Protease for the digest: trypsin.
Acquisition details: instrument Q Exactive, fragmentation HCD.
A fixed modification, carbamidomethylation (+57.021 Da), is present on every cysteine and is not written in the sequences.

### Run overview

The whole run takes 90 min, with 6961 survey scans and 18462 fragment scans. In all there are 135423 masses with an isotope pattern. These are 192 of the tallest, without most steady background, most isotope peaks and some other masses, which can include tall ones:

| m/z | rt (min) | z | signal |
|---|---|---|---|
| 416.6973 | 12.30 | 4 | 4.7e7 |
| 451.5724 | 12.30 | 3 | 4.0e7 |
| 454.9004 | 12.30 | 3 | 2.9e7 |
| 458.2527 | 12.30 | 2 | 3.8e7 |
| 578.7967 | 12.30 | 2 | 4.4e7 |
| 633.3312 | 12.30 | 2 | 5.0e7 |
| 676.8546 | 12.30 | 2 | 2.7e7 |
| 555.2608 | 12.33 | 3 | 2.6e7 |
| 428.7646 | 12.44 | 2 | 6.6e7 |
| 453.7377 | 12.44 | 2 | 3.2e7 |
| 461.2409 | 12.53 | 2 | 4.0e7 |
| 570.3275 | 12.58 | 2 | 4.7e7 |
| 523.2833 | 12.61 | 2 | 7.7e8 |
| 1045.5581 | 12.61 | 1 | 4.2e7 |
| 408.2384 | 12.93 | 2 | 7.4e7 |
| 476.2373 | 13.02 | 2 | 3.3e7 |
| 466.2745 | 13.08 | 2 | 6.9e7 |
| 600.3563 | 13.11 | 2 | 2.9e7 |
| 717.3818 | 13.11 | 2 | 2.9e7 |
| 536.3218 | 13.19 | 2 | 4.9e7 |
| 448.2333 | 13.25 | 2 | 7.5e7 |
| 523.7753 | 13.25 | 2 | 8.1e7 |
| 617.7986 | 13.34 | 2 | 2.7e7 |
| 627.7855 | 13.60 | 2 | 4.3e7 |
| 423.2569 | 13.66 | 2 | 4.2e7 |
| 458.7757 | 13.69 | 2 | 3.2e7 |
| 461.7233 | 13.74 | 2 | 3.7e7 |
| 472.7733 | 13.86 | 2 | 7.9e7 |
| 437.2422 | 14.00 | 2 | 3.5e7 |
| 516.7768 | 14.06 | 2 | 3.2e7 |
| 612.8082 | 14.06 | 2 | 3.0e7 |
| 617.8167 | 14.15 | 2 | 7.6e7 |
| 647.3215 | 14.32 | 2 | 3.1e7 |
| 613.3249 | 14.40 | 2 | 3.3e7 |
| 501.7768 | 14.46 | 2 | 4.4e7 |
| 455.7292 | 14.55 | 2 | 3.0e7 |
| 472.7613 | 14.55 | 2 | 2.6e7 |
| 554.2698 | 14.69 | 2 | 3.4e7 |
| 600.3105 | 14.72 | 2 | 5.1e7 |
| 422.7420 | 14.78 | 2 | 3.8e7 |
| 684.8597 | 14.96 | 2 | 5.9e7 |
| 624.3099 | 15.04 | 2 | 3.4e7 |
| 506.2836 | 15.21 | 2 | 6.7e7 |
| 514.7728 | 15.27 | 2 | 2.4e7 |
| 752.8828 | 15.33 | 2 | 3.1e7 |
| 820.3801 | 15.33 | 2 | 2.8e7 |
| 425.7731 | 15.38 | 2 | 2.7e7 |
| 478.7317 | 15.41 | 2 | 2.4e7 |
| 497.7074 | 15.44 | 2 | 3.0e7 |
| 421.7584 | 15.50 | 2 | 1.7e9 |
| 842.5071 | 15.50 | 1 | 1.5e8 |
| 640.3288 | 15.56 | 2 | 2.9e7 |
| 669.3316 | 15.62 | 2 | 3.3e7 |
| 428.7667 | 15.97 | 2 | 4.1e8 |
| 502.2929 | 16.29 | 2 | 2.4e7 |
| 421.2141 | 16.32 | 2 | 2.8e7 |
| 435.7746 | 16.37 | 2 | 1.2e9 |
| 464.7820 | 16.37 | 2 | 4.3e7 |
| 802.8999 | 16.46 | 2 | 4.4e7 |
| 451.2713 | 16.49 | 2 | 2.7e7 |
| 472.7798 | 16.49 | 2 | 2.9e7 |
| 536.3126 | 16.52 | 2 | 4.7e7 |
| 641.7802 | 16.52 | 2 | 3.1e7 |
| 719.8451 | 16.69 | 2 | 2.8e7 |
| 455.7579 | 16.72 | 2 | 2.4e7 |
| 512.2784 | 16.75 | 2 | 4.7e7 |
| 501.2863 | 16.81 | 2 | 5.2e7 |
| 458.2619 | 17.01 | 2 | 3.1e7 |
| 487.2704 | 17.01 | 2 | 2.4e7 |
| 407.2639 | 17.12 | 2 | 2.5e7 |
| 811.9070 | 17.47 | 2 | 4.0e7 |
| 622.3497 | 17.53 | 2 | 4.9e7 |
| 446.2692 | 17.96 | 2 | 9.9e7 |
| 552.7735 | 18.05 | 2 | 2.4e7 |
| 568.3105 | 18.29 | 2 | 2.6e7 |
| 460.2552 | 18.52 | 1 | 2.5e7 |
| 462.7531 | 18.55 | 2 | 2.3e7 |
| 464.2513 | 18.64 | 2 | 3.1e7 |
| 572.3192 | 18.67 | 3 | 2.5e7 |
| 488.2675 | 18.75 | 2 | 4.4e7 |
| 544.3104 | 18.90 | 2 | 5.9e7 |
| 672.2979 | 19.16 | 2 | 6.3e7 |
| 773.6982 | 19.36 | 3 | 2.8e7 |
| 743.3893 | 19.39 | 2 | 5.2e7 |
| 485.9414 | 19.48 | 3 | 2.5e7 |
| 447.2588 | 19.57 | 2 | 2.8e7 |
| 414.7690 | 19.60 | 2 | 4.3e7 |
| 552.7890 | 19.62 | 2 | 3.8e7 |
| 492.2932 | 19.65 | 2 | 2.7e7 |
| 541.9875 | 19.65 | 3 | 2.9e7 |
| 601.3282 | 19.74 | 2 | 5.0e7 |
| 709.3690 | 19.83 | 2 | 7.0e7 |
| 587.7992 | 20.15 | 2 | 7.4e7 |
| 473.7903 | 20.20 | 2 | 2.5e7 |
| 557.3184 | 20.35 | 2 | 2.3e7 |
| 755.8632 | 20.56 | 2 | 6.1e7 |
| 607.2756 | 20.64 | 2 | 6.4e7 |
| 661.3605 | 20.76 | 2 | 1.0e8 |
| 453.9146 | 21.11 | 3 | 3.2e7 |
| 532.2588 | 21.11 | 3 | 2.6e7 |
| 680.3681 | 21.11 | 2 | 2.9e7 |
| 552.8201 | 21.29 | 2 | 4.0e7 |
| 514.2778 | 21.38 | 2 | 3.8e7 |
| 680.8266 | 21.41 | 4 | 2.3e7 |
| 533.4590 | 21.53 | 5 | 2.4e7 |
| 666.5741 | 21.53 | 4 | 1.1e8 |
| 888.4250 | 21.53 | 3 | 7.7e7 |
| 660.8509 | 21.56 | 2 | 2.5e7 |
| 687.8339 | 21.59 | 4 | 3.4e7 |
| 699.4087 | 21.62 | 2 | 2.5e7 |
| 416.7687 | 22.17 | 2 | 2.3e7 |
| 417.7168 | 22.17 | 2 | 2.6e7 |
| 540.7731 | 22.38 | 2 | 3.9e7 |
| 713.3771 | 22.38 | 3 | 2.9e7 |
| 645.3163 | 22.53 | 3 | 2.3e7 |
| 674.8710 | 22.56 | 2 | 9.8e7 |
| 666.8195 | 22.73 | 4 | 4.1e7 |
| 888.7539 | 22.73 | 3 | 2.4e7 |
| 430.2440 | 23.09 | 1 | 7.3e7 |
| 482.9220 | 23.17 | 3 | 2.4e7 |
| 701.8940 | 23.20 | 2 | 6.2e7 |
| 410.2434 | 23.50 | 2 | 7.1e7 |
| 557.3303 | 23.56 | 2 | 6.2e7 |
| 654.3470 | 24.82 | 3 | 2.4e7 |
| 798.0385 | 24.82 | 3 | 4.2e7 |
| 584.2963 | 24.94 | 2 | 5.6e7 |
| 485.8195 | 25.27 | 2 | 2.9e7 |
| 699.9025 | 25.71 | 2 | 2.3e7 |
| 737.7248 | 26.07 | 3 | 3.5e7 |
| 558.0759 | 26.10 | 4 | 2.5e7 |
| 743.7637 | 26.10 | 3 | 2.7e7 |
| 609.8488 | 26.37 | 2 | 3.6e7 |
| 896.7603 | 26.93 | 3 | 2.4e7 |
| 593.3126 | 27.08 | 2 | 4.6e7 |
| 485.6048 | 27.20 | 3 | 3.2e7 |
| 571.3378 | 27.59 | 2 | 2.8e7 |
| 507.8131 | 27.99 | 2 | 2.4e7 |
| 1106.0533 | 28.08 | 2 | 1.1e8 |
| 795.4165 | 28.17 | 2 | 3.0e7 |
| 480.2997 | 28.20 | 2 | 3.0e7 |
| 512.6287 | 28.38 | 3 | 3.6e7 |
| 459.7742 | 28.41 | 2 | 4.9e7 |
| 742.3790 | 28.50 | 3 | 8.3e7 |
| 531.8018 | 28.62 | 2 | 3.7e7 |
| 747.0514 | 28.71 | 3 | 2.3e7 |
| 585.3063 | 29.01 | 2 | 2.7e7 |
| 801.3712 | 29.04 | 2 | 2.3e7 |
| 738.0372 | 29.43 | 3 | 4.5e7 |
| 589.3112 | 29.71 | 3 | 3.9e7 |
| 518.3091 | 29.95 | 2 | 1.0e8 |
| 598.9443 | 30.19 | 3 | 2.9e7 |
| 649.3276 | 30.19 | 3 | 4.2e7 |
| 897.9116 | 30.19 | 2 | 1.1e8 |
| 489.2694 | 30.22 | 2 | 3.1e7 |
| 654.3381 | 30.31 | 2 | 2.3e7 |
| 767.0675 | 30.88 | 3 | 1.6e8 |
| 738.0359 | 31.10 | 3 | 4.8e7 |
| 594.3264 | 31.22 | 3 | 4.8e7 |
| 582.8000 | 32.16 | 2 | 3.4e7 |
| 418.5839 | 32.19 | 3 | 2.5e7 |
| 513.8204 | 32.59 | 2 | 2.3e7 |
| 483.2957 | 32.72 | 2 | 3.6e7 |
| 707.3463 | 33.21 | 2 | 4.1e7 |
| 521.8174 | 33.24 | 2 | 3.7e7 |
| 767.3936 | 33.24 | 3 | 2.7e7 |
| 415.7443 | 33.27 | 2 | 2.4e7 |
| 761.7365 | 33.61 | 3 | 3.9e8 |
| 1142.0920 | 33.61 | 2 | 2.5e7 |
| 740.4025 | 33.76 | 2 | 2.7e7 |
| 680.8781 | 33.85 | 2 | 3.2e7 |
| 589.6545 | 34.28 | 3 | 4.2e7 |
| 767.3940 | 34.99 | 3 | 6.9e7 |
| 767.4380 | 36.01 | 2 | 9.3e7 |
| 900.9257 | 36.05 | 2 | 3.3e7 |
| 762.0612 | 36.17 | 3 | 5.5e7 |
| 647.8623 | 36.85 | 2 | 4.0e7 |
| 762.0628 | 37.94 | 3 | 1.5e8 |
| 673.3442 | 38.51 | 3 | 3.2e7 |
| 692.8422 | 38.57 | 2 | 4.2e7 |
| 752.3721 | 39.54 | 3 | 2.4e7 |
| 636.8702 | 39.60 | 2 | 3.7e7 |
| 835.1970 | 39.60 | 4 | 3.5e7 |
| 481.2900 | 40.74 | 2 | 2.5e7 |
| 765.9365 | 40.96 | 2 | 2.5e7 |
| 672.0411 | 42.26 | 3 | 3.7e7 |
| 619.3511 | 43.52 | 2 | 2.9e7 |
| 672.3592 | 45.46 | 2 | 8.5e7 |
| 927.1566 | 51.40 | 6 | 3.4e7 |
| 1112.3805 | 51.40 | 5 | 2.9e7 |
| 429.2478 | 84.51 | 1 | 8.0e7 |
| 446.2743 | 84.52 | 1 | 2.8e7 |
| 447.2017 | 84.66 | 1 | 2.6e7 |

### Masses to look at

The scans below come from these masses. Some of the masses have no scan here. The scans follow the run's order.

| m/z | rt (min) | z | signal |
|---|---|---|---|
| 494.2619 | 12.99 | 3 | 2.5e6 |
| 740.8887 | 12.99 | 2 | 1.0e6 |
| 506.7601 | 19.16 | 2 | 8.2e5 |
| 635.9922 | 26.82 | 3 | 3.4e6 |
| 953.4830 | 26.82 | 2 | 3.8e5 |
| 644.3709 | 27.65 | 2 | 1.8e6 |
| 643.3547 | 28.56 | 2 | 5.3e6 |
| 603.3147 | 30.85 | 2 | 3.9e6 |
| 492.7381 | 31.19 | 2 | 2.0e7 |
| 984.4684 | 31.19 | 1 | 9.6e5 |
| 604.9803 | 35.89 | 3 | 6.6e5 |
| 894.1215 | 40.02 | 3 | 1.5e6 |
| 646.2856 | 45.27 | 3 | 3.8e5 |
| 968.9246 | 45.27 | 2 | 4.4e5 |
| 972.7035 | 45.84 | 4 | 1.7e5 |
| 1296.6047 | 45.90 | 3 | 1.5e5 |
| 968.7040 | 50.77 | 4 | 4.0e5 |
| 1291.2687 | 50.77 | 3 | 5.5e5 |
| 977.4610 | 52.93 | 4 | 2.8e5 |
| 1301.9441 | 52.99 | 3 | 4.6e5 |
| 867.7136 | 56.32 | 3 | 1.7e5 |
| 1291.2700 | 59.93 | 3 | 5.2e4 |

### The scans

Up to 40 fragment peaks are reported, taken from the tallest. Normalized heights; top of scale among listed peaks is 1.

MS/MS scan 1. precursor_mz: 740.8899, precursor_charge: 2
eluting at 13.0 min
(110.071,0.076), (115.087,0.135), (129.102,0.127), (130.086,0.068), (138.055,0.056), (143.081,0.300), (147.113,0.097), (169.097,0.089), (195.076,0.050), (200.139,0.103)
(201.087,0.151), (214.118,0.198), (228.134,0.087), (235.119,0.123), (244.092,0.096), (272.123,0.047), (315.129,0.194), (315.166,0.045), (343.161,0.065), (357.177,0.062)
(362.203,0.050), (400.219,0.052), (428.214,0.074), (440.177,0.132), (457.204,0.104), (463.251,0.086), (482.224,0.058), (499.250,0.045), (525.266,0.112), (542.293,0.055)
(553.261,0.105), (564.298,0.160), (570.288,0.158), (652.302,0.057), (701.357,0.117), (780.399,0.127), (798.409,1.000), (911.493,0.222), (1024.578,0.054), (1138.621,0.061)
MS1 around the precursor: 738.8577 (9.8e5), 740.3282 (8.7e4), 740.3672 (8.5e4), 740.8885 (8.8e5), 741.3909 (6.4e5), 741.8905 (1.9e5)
Putative IDs:
* AAAENIIPHTTGSAK	99%
Peak labels:
ion	m/z
immonium H	110.071
a2	115.087
y1-18	129.102
y1-17	130.086
b2	143.081
y1	147.113
y2-18	200.139
internal AE	201.087
b3	214.118
internal NI	228.134
internal PH	235.119
internal EN	244.092
internal AAE	272.123
internal AEN	315.129
a4	315.166
b4	343.161
internal ENI	357.177
y4	362.203
internal AENI	428.214
b5-17	440.177
b5	457.204
y5	463.251
a6	542.293
b6-17	553.261
y6	564.298
b6	570.288
y7	701.357
y8-18	780.399
y8	798.409
y9	911.493
y10	1024.578
y11	1138.621

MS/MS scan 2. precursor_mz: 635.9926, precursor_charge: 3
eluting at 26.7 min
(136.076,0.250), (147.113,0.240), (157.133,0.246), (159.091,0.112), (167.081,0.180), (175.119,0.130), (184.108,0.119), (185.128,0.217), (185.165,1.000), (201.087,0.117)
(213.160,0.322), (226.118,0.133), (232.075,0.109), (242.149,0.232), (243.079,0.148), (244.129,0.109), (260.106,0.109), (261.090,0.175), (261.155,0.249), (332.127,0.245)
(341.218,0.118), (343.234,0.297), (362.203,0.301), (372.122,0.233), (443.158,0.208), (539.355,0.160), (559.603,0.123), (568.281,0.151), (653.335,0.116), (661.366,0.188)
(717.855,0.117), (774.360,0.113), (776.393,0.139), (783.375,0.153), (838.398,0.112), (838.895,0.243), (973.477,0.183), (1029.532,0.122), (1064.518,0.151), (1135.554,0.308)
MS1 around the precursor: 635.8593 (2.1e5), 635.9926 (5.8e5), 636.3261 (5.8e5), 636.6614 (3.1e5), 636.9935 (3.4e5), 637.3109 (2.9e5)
Putative IDs:
* VLQMEAVACKDWLTNK	99%
Peak labels:
ion	m/z
y1	147.113
immonium W	159.091
a2	185.165
internal EA	201.087
b2	213.160
internal AC	232.075
internal LQ	242.149
internal ME-18	243.079
y2-17	244.129
internal QM	260.106
internal ME	261.090
y2	261.155
internal MEA	332.127
b3	341.218
y3	362.203
y9(2+)	568.281
y11(2+)	653.335
y5	661.366
y12(2+)	717.855
y6	776.393
y13(2+)	783.375
y14-18(2+)	838.398
y14-17(2+)	838.895
y8	1064.518
y9	1135.554

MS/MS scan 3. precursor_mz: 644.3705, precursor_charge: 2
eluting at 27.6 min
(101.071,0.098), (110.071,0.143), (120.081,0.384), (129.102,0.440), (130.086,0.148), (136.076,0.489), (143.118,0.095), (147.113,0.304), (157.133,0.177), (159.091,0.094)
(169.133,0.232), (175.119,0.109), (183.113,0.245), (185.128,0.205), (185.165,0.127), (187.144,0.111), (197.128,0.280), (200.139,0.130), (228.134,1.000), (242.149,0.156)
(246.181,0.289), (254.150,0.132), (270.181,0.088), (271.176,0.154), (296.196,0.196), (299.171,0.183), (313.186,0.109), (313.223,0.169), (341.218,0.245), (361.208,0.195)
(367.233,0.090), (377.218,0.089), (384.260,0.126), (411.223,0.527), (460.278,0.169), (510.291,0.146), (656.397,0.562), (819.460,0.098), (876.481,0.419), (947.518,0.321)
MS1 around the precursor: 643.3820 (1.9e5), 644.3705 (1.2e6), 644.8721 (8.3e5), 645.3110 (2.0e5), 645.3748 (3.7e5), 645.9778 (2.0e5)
Putative IDs:
* AGVLAGYPVVDVK	99%
Peak labels:
ion	m/z
a2	101.071
y1-18	129.102
y1-17	130.086
immonium Y	136.076
y1	147.113
internal LA-28	157.133
internal PV-28	169.133
internal LA	185.128
internal PV	197.128
a3	200.139
b3	228.134
internal LAG	242.149
y2	246.181
internal GVL	270.181
internal PVV	296.196
a4	313.223
b4	341.218
y3	361.208
internal PVVD	411.223
y4	460.278
internal PVVDV	510.291
y6	656.397
y7	819.460
y8	876.481
y9	947.518

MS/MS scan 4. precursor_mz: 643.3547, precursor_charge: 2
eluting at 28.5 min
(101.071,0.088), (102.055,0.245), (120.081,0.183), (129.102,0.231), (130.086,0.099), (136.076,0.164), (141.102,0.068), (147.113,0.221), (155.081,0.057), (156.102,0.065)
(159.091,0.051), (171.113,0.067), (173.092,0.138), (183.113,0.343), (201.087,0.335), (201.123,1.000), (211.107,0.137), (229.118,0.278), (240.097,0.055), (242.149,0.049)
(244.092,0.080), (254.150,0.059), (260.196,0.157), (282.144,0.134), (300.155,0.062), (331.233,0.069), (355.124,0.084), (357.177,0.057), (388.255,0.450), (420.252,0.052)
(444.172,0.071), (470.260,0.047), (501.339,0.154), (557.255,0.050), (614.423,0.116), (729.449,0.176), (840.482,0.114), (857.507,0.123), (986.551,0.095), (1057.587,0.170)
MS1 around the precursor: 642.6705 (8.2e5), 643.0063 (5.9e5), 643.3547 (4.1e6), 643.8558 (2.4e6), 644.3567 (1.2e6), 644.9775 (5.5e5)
Putative IDs:
* EVAEQDLIGALK	99%
Peak labels:
ion	m/z
immonium Q	101.071
a1	102.055
y1-18	129.102
y1-17	130.086
y1	147.113
internal VA	171.113
internal AE-28	173.092
internal AE	201.087
a2	201.123
b2-18	211.107
b2	229.118
internal IGA	242.149
internal QD	244.092
y2	260.196
b3-18	282.144
b3	300.155
y3	331.233
internal QDL	357.177
y4	388.255
y8-18(2+)	420.252
internal AEQD	444.172
internal QDLI	470.260
y5	501.339
b5	557.255
y6	614.423
y7	729.449
y8-17	840.482
y8	857.507
y9	986.551
y10	1057.587

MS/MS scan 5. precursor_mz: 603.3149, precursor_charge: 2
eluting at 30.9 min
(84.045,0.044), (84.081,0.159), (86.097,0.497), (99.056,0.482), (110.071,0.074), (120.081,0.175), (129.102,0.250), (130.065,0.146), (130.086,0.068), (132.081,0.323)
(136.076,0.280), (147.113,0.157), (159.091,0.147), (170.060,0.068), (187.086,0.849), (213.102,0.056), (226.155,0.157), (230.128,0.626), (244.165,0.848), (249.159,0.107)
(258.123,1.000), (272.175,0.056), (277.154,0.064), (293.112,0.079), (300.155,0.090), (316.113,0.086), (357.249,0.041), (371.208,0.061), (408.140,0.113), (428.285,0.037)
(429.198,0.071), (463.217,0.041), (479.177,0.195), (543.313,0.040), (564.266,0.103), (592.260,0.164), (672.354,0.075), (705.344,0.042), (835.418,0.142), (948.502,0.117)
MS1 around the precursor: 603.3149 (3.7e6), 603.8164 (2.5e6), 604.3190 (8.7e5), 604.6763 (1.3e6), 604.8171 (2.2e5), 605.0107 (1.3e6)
Putative IDs:
* AWLYEDAIPK	95%
Peak labels:
ion	m/z
immonium E-18	84.045
immonium K-17	84.081
immonium L/I	86.097
y1-18	129.102
y1-17	130.086
immonium Y	136.076
y1	147.113
immonium W	159.091
y2-18	226.155
a2	230.128
y2	244.165
internal LY-28	249.159
b2	258.123
internal LY	277.154
internal YE	293.112
internal DAI	300.155
internal EDA	316.113
y3	357.249
b3	371.208
internal YED	408.140
y4	428.285
internal EDAI	429.198
internal YEDA	479.177
y5	543.313
y6	672.354
y7	835.418
y8	948.502

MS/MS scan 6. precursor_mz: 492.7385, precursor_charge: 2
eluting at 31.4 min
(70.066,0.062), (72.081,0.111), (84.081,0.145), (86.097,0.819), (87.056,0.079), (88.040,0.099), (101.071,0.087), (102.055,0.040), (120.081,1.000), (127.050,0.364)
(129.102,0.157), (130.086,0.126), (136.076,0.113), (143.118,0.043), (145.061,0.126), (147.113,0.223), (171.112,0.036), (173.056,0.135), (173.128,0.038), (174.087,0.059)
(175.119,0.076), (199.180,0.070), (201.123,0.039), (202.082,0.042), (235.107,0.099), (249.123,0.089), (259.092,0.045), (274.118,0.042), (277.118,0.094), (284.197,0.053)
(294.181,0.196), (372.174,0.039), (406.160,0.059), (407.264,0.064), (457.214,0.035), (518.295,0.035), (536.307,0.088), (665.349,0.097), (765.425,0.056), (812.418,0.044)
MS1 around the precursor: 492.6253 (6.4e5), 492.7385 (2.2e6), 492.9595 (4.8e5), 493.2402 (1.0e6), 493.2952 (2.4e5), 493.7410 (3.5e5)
Putative IDs:
* GDFEELFK	99%
Peak labels:
ion	m/z
immonium K-17	84.081
immonium L/I	86.097
immonium D	88.040
immonium E	102.055
immonium F	120.081
y1-18	129.102
y1-17	130.086
a2	145.061
y1	147.113
b2	173.056
internal FE-28	249.123
internal EE	259.092
internal FE	277.118
y2	294.181
internal EEL	372.174
internal FEE	406.160
y3	407.264
y4-18	518.295
y4	536.307
y5	665.349
y6	812.418

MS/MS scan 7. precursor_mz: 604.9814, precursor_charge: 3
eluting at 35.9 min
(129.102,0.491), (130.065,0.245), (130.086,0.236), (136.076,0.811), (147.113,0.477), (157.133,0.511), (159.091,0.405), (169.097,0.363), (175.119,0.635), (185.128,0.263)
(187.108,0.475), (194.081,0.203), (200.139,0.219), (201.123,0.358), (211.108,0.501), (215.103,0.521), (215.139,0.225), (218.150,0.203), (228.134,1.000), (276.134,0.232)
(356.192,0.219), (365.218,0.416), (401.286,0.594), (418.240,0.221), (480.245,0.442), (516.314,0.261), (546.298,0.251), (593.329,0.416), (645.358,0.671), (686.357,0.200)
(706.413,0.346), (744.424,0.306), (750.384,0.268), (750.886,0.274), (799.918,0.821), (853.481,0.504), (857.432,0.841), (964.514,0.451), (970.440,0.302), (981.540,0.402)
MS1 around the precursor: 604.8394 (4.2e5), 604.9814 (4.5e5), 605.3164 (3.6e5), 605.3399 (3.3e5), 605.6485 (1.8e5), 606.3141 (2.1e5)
Putative IDs:
* VDVQRPCDVVEDILR	99%
Peak labels:
ion	m/z
y1	175.119
a2	187.108
b2	215.103
y3	401.286
y4	516.314
y5	645.358
y11(2+)	686.357
y6	744.424
y12(2+)	750.384
y12(2+) iso1	750.886
y13(2+)	799.918
y14(2+)	857.432
b8	970.440

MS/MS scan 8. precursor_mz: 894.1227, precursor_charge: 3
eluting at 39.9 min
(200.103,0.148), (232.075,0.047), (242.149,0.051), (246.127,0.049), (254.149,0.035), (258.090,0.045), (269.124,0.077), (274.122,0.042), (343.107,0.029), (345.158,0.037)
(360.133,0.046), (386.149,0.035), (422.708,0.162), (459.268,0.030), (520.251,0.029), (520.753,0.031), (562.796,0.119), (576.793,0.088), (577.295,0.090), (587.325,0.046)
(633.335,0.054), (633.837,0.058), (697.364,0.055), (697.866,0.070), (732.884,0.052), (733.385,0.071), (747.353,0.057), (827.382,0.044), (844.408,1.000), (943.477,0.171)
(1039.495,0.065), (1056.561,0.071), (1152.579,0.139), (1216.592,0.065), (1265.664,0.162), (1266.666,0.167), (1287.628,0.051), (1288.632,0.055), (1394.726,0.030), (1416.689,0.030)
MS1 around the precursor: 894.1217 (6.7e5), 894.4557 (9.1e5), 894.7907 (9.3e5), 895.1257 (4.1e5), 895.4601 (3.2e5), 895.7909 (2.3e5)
Putative IDs:
* AQFEQLAHNLIQACLVPCQNAVR	99%
Peak labels:
ion	m/z
b2	200.103
internal AC	232.075
internal QL	242.149
internal CL-28	246.127
internal PC	258.090
internal CL	274.122
internal ACL	345.158
internal QAC	360.133
internal PCQ	386.149
y7(2+)	422.708
y4	459.268
b9(2+)	520.251
b9(2+) iso1	520.753
b10(2+)	576.793
b10(2+) iso1	577.295
y5	587.325
b11(2+)	633.335
b11(2+) iso1	633.837
b12(2+)	697.364
b12(2+) iso1	697.866
b13(2+)	732.884
b13(2+) iso1	733.385
y6	747.353
y7-17	827.382
y7	844.408
y8	943.477
b9	1039.495
y9	1056.561
b10	1152.579
y10	1216.592
b11	1265.664
b11 iso1	1266.666
y11	1287.628
y11 iso1	1288.632

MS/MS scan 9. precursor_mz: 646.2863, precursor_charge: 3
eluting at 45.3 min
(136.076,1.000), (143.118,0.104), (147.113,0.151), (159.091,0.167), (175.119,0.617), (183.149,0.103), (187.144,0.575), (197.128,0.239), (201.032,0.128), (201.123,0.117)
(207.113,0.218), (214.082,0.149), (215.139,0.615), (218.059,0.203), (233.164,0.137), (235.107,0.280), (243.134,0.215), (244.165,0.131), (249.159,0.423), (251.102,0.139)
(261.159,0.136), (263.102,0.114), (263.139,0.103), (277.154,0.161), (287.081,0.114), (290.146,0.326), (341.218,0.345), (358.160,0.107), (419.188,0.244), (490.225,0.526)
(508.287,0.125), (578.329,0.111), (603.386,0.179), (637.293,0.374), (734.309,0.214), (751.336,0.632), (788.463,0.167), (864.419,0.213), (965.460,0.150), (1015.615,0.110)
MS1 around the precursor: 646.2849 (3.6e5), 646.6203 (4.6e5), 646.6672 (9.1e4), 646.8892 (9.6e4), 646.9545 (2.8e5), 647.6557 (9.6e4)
Putative IDs:
* GCSFLEDYTLNFAEDR	99%
Peak labels:
ion	m/z
immonium Y	136.076
y1	175.119
internal TL-28	187.144
internal TL-18	197.128
internal SF-28	207.113
internal TL	215.139
b2	218.059
internal FL-28	233.164
internal SF	235.107
internal LE	243.134
internal FL	261.159
b3-18	287.081
y2	290.146
internal LED	358.160
y3	419.188
y4	490.225
y5	637.293
y6-17	734.309
y6	751.336
y7	864.419
y8	965.460

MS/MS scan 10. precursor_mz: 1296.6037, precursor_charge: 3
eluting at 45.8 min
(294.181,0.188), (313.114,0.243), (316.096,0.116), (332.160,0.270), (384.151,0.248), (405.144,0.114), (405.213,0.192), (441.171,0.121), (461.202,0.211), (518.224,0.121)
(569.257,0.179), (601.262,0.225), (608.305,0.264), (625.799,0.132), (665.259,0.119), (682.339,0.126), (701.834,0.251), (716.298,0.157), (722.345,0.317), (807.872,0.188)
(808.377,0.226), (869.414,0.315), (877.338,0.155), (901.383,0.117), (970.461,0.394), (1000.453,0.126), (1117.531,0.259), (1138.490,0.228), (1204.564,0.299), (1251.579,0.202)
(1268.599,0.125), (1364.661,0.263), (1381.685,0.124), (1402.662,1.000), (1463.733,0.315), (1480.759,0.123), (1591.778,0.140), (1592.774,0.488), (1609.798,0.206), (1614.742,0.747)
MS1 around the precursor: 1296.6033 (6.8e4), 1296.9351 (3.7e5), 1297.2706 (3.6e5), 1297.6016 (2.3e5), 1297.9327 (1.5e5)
Putative IDs:
* QSGGAGQFGEVHLIVEPYAEGM[Oxidation]PDPTSFTFNGQEFK	90%
Peak labels:
ion	m/z
y2	294.181
b4-17	313.114
internal PYA	332.160
b5-17	384.151
internal AEGM[Oxidation]	405.144
y3-18	405.213
b6-17	441.171
internal EPYA	461.202
internal PYAEG	518.224
b12-18(2+)	569.257
y5	608.305
b13-18(2+)	625.799
internal PYAEGM[Oxidation]	665.259
b14-18(2+)	682.339
y12(2+)	701.834
b8-17	716.298
y6	722.345
y14(2+)	807.872
y14(2+) iso1	808.377
y7	869.414
b10-18	901.383
y8	970.461
b11-18	1000.453
y9	1117.531
b12-17	1138.490
y10	1204.564
b13-17	1251.579
b13	1268.599
b14-17	1364.661
b14	1381.685
y12	1402.662
b15-17	1463.733
b15	1480.759
b16-18	1591.778
b16-17	1592.774
b16	1609.798
y14	1614.742

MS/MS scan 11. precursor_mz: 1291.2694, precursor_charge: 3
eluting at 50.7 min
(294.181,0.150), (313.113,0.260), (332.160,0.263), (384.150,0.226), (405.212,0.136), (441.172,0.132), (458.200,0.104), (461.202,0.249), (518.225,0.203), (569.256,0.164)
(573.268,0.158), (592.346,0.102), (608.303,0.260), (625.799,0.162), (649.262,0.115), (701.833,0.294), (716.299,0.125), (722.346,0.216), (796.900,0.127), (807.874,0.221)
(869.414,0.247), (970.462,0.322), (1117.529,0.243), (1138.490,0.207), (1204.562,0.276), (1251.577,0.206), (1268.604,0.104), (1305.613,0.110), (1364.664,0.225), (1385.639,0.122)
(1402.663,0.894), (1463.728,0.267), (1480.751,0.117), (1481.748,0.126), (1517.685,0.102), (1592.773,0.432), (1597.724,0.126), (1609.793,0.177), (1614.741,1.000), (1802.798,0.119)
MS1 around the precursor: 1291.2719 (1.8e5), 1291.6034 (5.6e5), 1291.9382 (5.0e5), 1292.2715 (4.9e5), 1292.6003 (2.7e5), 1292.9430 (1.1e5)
Compared with scan 10, this peptide measures about 16.00 Da lighter. Shared peaks include scan 10's y7, y8, y9, y10, y12, y12(2+), y14 and y14(2+).
Putative IDs:
* QSGGAGQFGEVHLIVEPYAEGMPDPTSFTFNGQEFK	90%
Peak labels:
ion	m/z
y2	294.181
b4-17	313.113
internal PYA	332.160
b5-17	384.150
y3-18	405.212
b6-17	441.172
b6	458.200
internal EPYA	461.202
internal PYAEG	518.225
b12-18(2+)	569.256
y5	608.303
b13-18(2+)	625.799
internal PYAEGM	649.262
y12(2+)	701.833
b8-17	716.299
y6	722.346
y14(2+)	807.874
y7	869.414
y8	970.462
y9	1117.529
b12-17	1138.490
y10	1204.562
b13-17	1251.577
b13	1268.604
y11	1305.613
b14-17	1364.664
y12-17	1385.639
y12	1402.663
b15-17	1463.728
b15	1480.751
b15 iso1	1481.748
y13	1517.685
b16-17	1592.773
y14-17	1597.724
b16	1609.793
y14	1614.741
y16	1802.798

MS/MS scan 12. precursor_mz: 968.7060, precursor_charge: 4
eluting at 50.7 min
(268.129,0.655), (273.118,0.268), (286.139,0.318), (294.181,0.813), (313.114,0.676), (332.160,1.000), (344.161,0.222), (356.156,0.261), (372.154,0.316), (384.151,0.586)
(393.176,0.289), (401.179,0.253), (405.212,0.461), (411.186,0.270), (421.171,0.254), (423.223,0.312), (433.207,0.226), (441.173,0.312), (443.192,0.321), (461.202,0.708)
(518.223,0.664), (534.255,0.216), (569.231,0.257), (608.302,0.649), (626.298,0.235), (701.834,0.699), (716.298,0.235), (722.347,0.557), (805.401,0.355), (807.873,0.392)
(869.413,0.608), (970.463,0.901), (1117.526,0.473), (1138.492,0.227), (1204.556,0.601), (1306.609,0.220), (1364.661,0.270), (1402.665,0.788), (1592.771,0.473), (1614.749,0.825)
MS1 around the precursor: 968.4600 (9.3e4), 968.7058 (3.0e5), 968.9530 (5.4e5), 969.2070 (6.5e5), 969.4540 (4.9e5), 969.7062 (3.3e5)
Same neutral mass as scan 11, at another charge and at about the same time. Recurring here: that scan's y7, y8, y9, y10, y12, y12(2+), y14 and y14(2+).
Putative IDs:
* QSGGAGQFGEVHLIVEPYAEGMPDPTSFTFNGQEFK	90%
Peak labels:
ion	m/z
internal GEV-18	268.129
b3	273.118
internal GEV	286.139
y2	294.181
b4-17	313.114
internal PYA	332.160
b5-17	384.151
b5	401.179
y3-18	405.212
internal PDPT	411.186
internal YAEG	421.171
y3	423.223
internal FGEV	433.207
b6-17	441.173
internal EPYA	461.202
internal PYAEG	518.223
y4-17	534.255
b7-17	569.231
y5	608.302
y12(2+)	701.834
b8-17	716.298
y6	722.347
b16(2+)	805.401
y14(2+)	807.873
y7	869.413
y8	970.463
y9	1117.526
b12-17	1138.492
y10	1204.556
b14-17	1364.661
y12	1402.665
b16-17	1592.771
y14	1614.749

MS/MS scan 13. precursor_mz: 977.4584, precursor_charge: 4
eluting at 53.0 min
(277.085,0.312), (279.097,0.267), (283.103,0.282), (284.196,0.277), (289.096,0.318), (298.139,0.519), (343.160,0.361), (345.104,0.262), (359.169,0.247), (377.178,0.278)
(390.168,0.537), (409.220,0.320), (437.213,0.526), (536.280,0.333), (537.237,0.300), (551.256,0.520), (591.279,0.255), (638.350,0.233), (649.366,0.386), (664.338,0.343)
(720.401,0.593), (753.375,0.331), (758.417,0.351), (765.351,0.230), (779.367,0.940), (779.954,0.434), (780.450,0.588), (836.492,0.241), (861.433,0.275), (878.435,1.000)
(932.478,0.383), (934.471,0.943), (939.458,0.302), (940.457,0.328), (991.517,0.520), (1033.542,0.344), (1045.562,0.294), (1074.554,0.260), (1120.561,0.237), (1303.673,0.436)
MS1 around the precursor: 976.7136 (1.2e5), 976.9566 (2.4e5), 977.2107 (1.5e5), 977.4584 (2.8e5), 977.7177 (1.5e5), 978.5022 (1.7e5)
Putative IDs:
* EHGLVIAPEACQGEDLDLLAETCESNLWDAGSYLK picked at isotope +3	40%
* EHGLVIAPEACQGEDLDLLAETCESN[Deamidated]LWDAGSYLK picked at isotope +2	15%
The extra dalton could be deamidation or an isotope peak.
Peak labels under the best match:
ion	m/z
a4	409.220
b4	437.213
b5	536.280
y6	638.350
b6	649.366
b7	720.401
y7	753.375
y8	939.458
y8 iso1	940.457

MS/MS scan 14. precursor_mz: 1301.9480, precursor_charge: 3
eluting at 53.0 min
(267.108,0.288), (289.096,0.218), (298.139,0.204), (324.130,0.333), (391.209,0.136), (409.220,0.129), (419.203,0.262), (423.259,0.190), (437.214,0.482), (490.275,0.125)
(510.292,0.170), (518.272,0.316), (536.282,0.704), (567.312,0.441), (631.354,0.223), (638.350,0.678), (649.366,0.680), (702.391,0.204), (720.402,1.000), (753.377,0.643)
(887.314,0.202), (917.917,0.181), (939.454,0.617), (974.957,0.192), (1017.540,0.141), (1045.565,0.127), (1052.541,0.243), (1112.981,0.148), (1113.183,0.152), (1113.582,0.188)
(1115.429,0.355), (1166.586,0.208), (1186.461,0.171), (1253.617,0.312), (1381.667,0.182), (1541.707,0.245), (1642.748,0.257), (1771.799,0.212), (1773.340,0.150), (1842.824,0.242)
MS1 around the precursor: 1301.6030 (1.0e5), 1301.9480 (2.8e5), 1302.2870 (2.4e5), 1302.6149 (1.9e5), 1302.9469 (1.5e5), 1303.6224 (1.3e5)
Putative IDs:
* EHGLVIAPEACQGEDLDLLAETCQSNLWDAGSYLK picked at isotope +1	90%
Peak labels:
ion	m/z
b2	267.108
internal CQ	289.096
internal APE	298.139
b3	324.130
a4	409.220
b4-18	419.203
y3	423.259
b4	437.214
y4	510.292
b5-18	518.272
b5	536.282
y5	567.312
b6-18	631.354
y6	638.350
b6	649.366
b7-18	702.391
b7	720.402
y7	753.377
b17(2+)	917.917
y8	939.454
b10	1017.540
y9	1052.541
y10	1166.586
y11	1253.617
y12	1381.667
y13	1541.707
y14	1642.748
y15	1771.799
y16	1842.824

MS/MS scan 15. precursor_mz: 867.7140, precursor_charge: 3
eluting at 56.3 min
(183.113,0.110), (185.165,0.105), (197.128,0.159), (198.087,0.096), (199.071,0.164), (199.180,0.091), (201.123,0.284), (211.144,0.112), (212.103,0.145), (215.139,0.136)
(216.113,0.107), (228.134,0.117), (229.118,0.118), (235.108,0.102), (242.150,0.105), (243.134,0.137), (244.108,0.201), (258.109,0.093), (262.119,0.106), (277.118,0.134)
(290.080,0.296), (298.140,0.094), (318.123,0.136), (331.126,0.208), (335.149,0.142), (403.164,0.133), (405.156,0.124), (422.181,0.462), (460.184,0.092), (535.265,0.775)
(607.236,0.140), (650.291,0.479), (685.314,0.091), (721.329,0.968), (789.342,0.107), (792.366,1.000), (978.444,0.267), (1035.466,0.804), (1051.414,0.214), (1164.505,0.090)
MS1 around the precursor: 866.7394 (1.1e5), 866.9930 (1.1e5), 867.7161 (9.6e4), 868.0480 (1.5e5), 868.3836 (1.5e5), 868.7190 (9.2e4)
Putative IDs:
* TGGDFESLEDICELGWAADISCR	99%
Peak labels:
ion	m/z
internal SL-18	183.113
b3-18	198.087
internal SL	201.123
internal LE-28	215.139
internal GW-28	216.113
internal DI	229.118
internal LE	243.134
internal GW	244.108
internal AAD	258.109
internal FE	277.118
internal CE	290.080
y2-17	318.123
b4	331.126
y2	335.149
internal ICE	403.164
y3-17	405.156
y3	422.181
b5-18	460.184
y4	535.265
b6	607.236
y5	650.291
y6	721.329
b8-18	789.342
y7	792.366
y8	978.444
y9	1035.466
b10	1051.414
b11	1164.505

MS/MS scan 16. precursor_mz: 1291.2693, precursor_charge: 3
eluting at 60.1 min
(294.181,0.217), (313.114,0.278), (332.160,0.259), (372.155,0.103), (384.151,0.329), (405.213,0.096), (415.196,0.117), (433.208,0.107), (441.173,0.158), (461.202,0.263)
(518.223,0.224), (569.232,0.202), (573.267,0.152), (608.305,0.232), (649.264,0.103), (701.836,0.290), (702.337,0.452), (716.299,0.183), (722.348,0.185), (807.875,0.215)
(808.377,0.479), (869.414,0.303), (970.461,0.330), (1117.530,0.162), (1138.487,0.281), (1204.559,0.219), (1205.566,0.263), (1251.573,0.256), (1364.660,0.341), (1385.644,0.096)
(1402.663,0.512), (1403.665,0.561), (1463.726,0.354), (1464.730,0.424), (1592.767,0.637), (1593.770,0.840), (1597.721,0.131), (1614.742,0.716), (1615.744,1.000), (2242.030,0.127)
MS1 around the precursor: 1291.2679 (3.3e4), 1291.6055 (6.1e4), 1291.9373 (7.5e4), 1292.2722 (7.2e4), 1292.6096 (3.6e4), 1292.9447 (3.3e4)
Same precursor as scan 11, but 9 min later. Shared peaks include that scan's y7, y8, y9, y10, y12, y12(2+), y14 and y14(2+).
Putative IDs:
* QSGGAGQFGEVHLIVEPYAEGMPDPTSFTFNGQEFK	90%
Peak labels:
ion	m/z
y2	294.181
b4-17	313.114
internal PYA	332.160
b5-17	384.151
y3-18	405.213
internal FGEV	433.208
b6-17	441.173
internal EPYA	461.202
internal PYAEG	518.223
b7-17	569.232
y5	608.305
internal PYAEGM	649.264
y12(2+)	701.836
y12(2+) iso1	702.337
b8-17	716.299
y6	722.348
y14(2+)	807.875
y7	869.414
y8	970.461
y9	1117.530
b12-17	1138.487
y10	1204.559
y10 iso1	1205.566
b13-17	1251.573
b14-17	1364.660
y12-17	1385.644
y12	1402.663
y12 iso1	1403.665
b15-17	1463.726
b15-17 iso1	1464.730
b16-17	1592.767
b16-17 iso1	1593.770
y14-17	1597.721
y14	1614.742
y14 iso1	1615.744

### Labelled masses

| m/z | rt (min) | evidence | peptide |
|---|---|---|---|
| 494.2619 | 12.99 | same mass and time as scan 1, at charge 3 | AAAENIIPHTTGSAK |
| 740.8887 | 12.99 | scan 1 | AAAENIIPHTTGSAK |
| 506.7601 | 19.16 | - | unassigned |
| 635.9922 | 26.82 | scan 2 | VLQMEAVACKDWLTNK |
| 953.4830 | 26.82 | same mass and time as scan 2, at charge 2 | VLQMEAVACKDWLTNK |
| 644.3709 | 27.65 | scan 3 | AGVLAGYPVVDVK |
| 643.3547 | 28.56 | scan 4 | EVAEQDLIGALK |
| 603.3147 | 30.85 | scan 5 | AWLYEDAIPK |
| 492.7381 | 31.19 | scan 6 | GDFEELFK |
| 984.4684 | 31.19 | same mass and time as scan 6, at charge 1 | GDFEELFK |
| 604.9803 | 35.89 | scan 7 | VDVQRPCDVVEDILR |
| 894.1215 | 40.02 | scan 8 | AQFEQLAHNLIQACLVPCQNAVR |
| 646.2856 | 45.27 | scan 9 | GCSFLEDYTLNFAEDR |
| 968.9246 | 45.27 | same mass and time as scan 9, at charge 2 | GCSFLEDYTLNFAEDR |
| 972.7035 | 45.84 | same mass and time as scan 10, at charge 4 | QSGGAGQFGEVHLIVEPYAEGM[Oxidation]PDPTSFTFNGQEFK |
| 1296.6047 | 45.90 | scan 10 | QSGGAGQFGEVHLIVEPYAEGM[Oxidation]PDPTSFTFNGQEFK |
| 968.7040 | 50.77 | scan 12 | QSGGAGQFGEVHLIVEPYAEGMPDPTSFTFNGQEFK |
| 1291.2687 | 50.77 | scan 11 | QSGGAGQFGEVHLIVEPYAEGMPDPTSFTFNGQEFK |
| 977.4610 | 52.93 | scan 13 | EHGLVIAPEACQGEDLDLLAETCESNLWDAGSYLK picked at isotope +3 (only a guess) |
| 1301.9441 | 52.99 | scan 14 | EHGLVIAPEACQGEDLDLLAETCQSNLWDAGSYLK picked at isotope +1 |
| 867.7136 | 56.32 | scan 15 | TGGDFESLEDICELGWAADISCR |
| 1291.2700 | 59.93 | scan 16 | QSGGAGQFGEVHLIVEPYAEGMPDPTSFTFNGQEFK |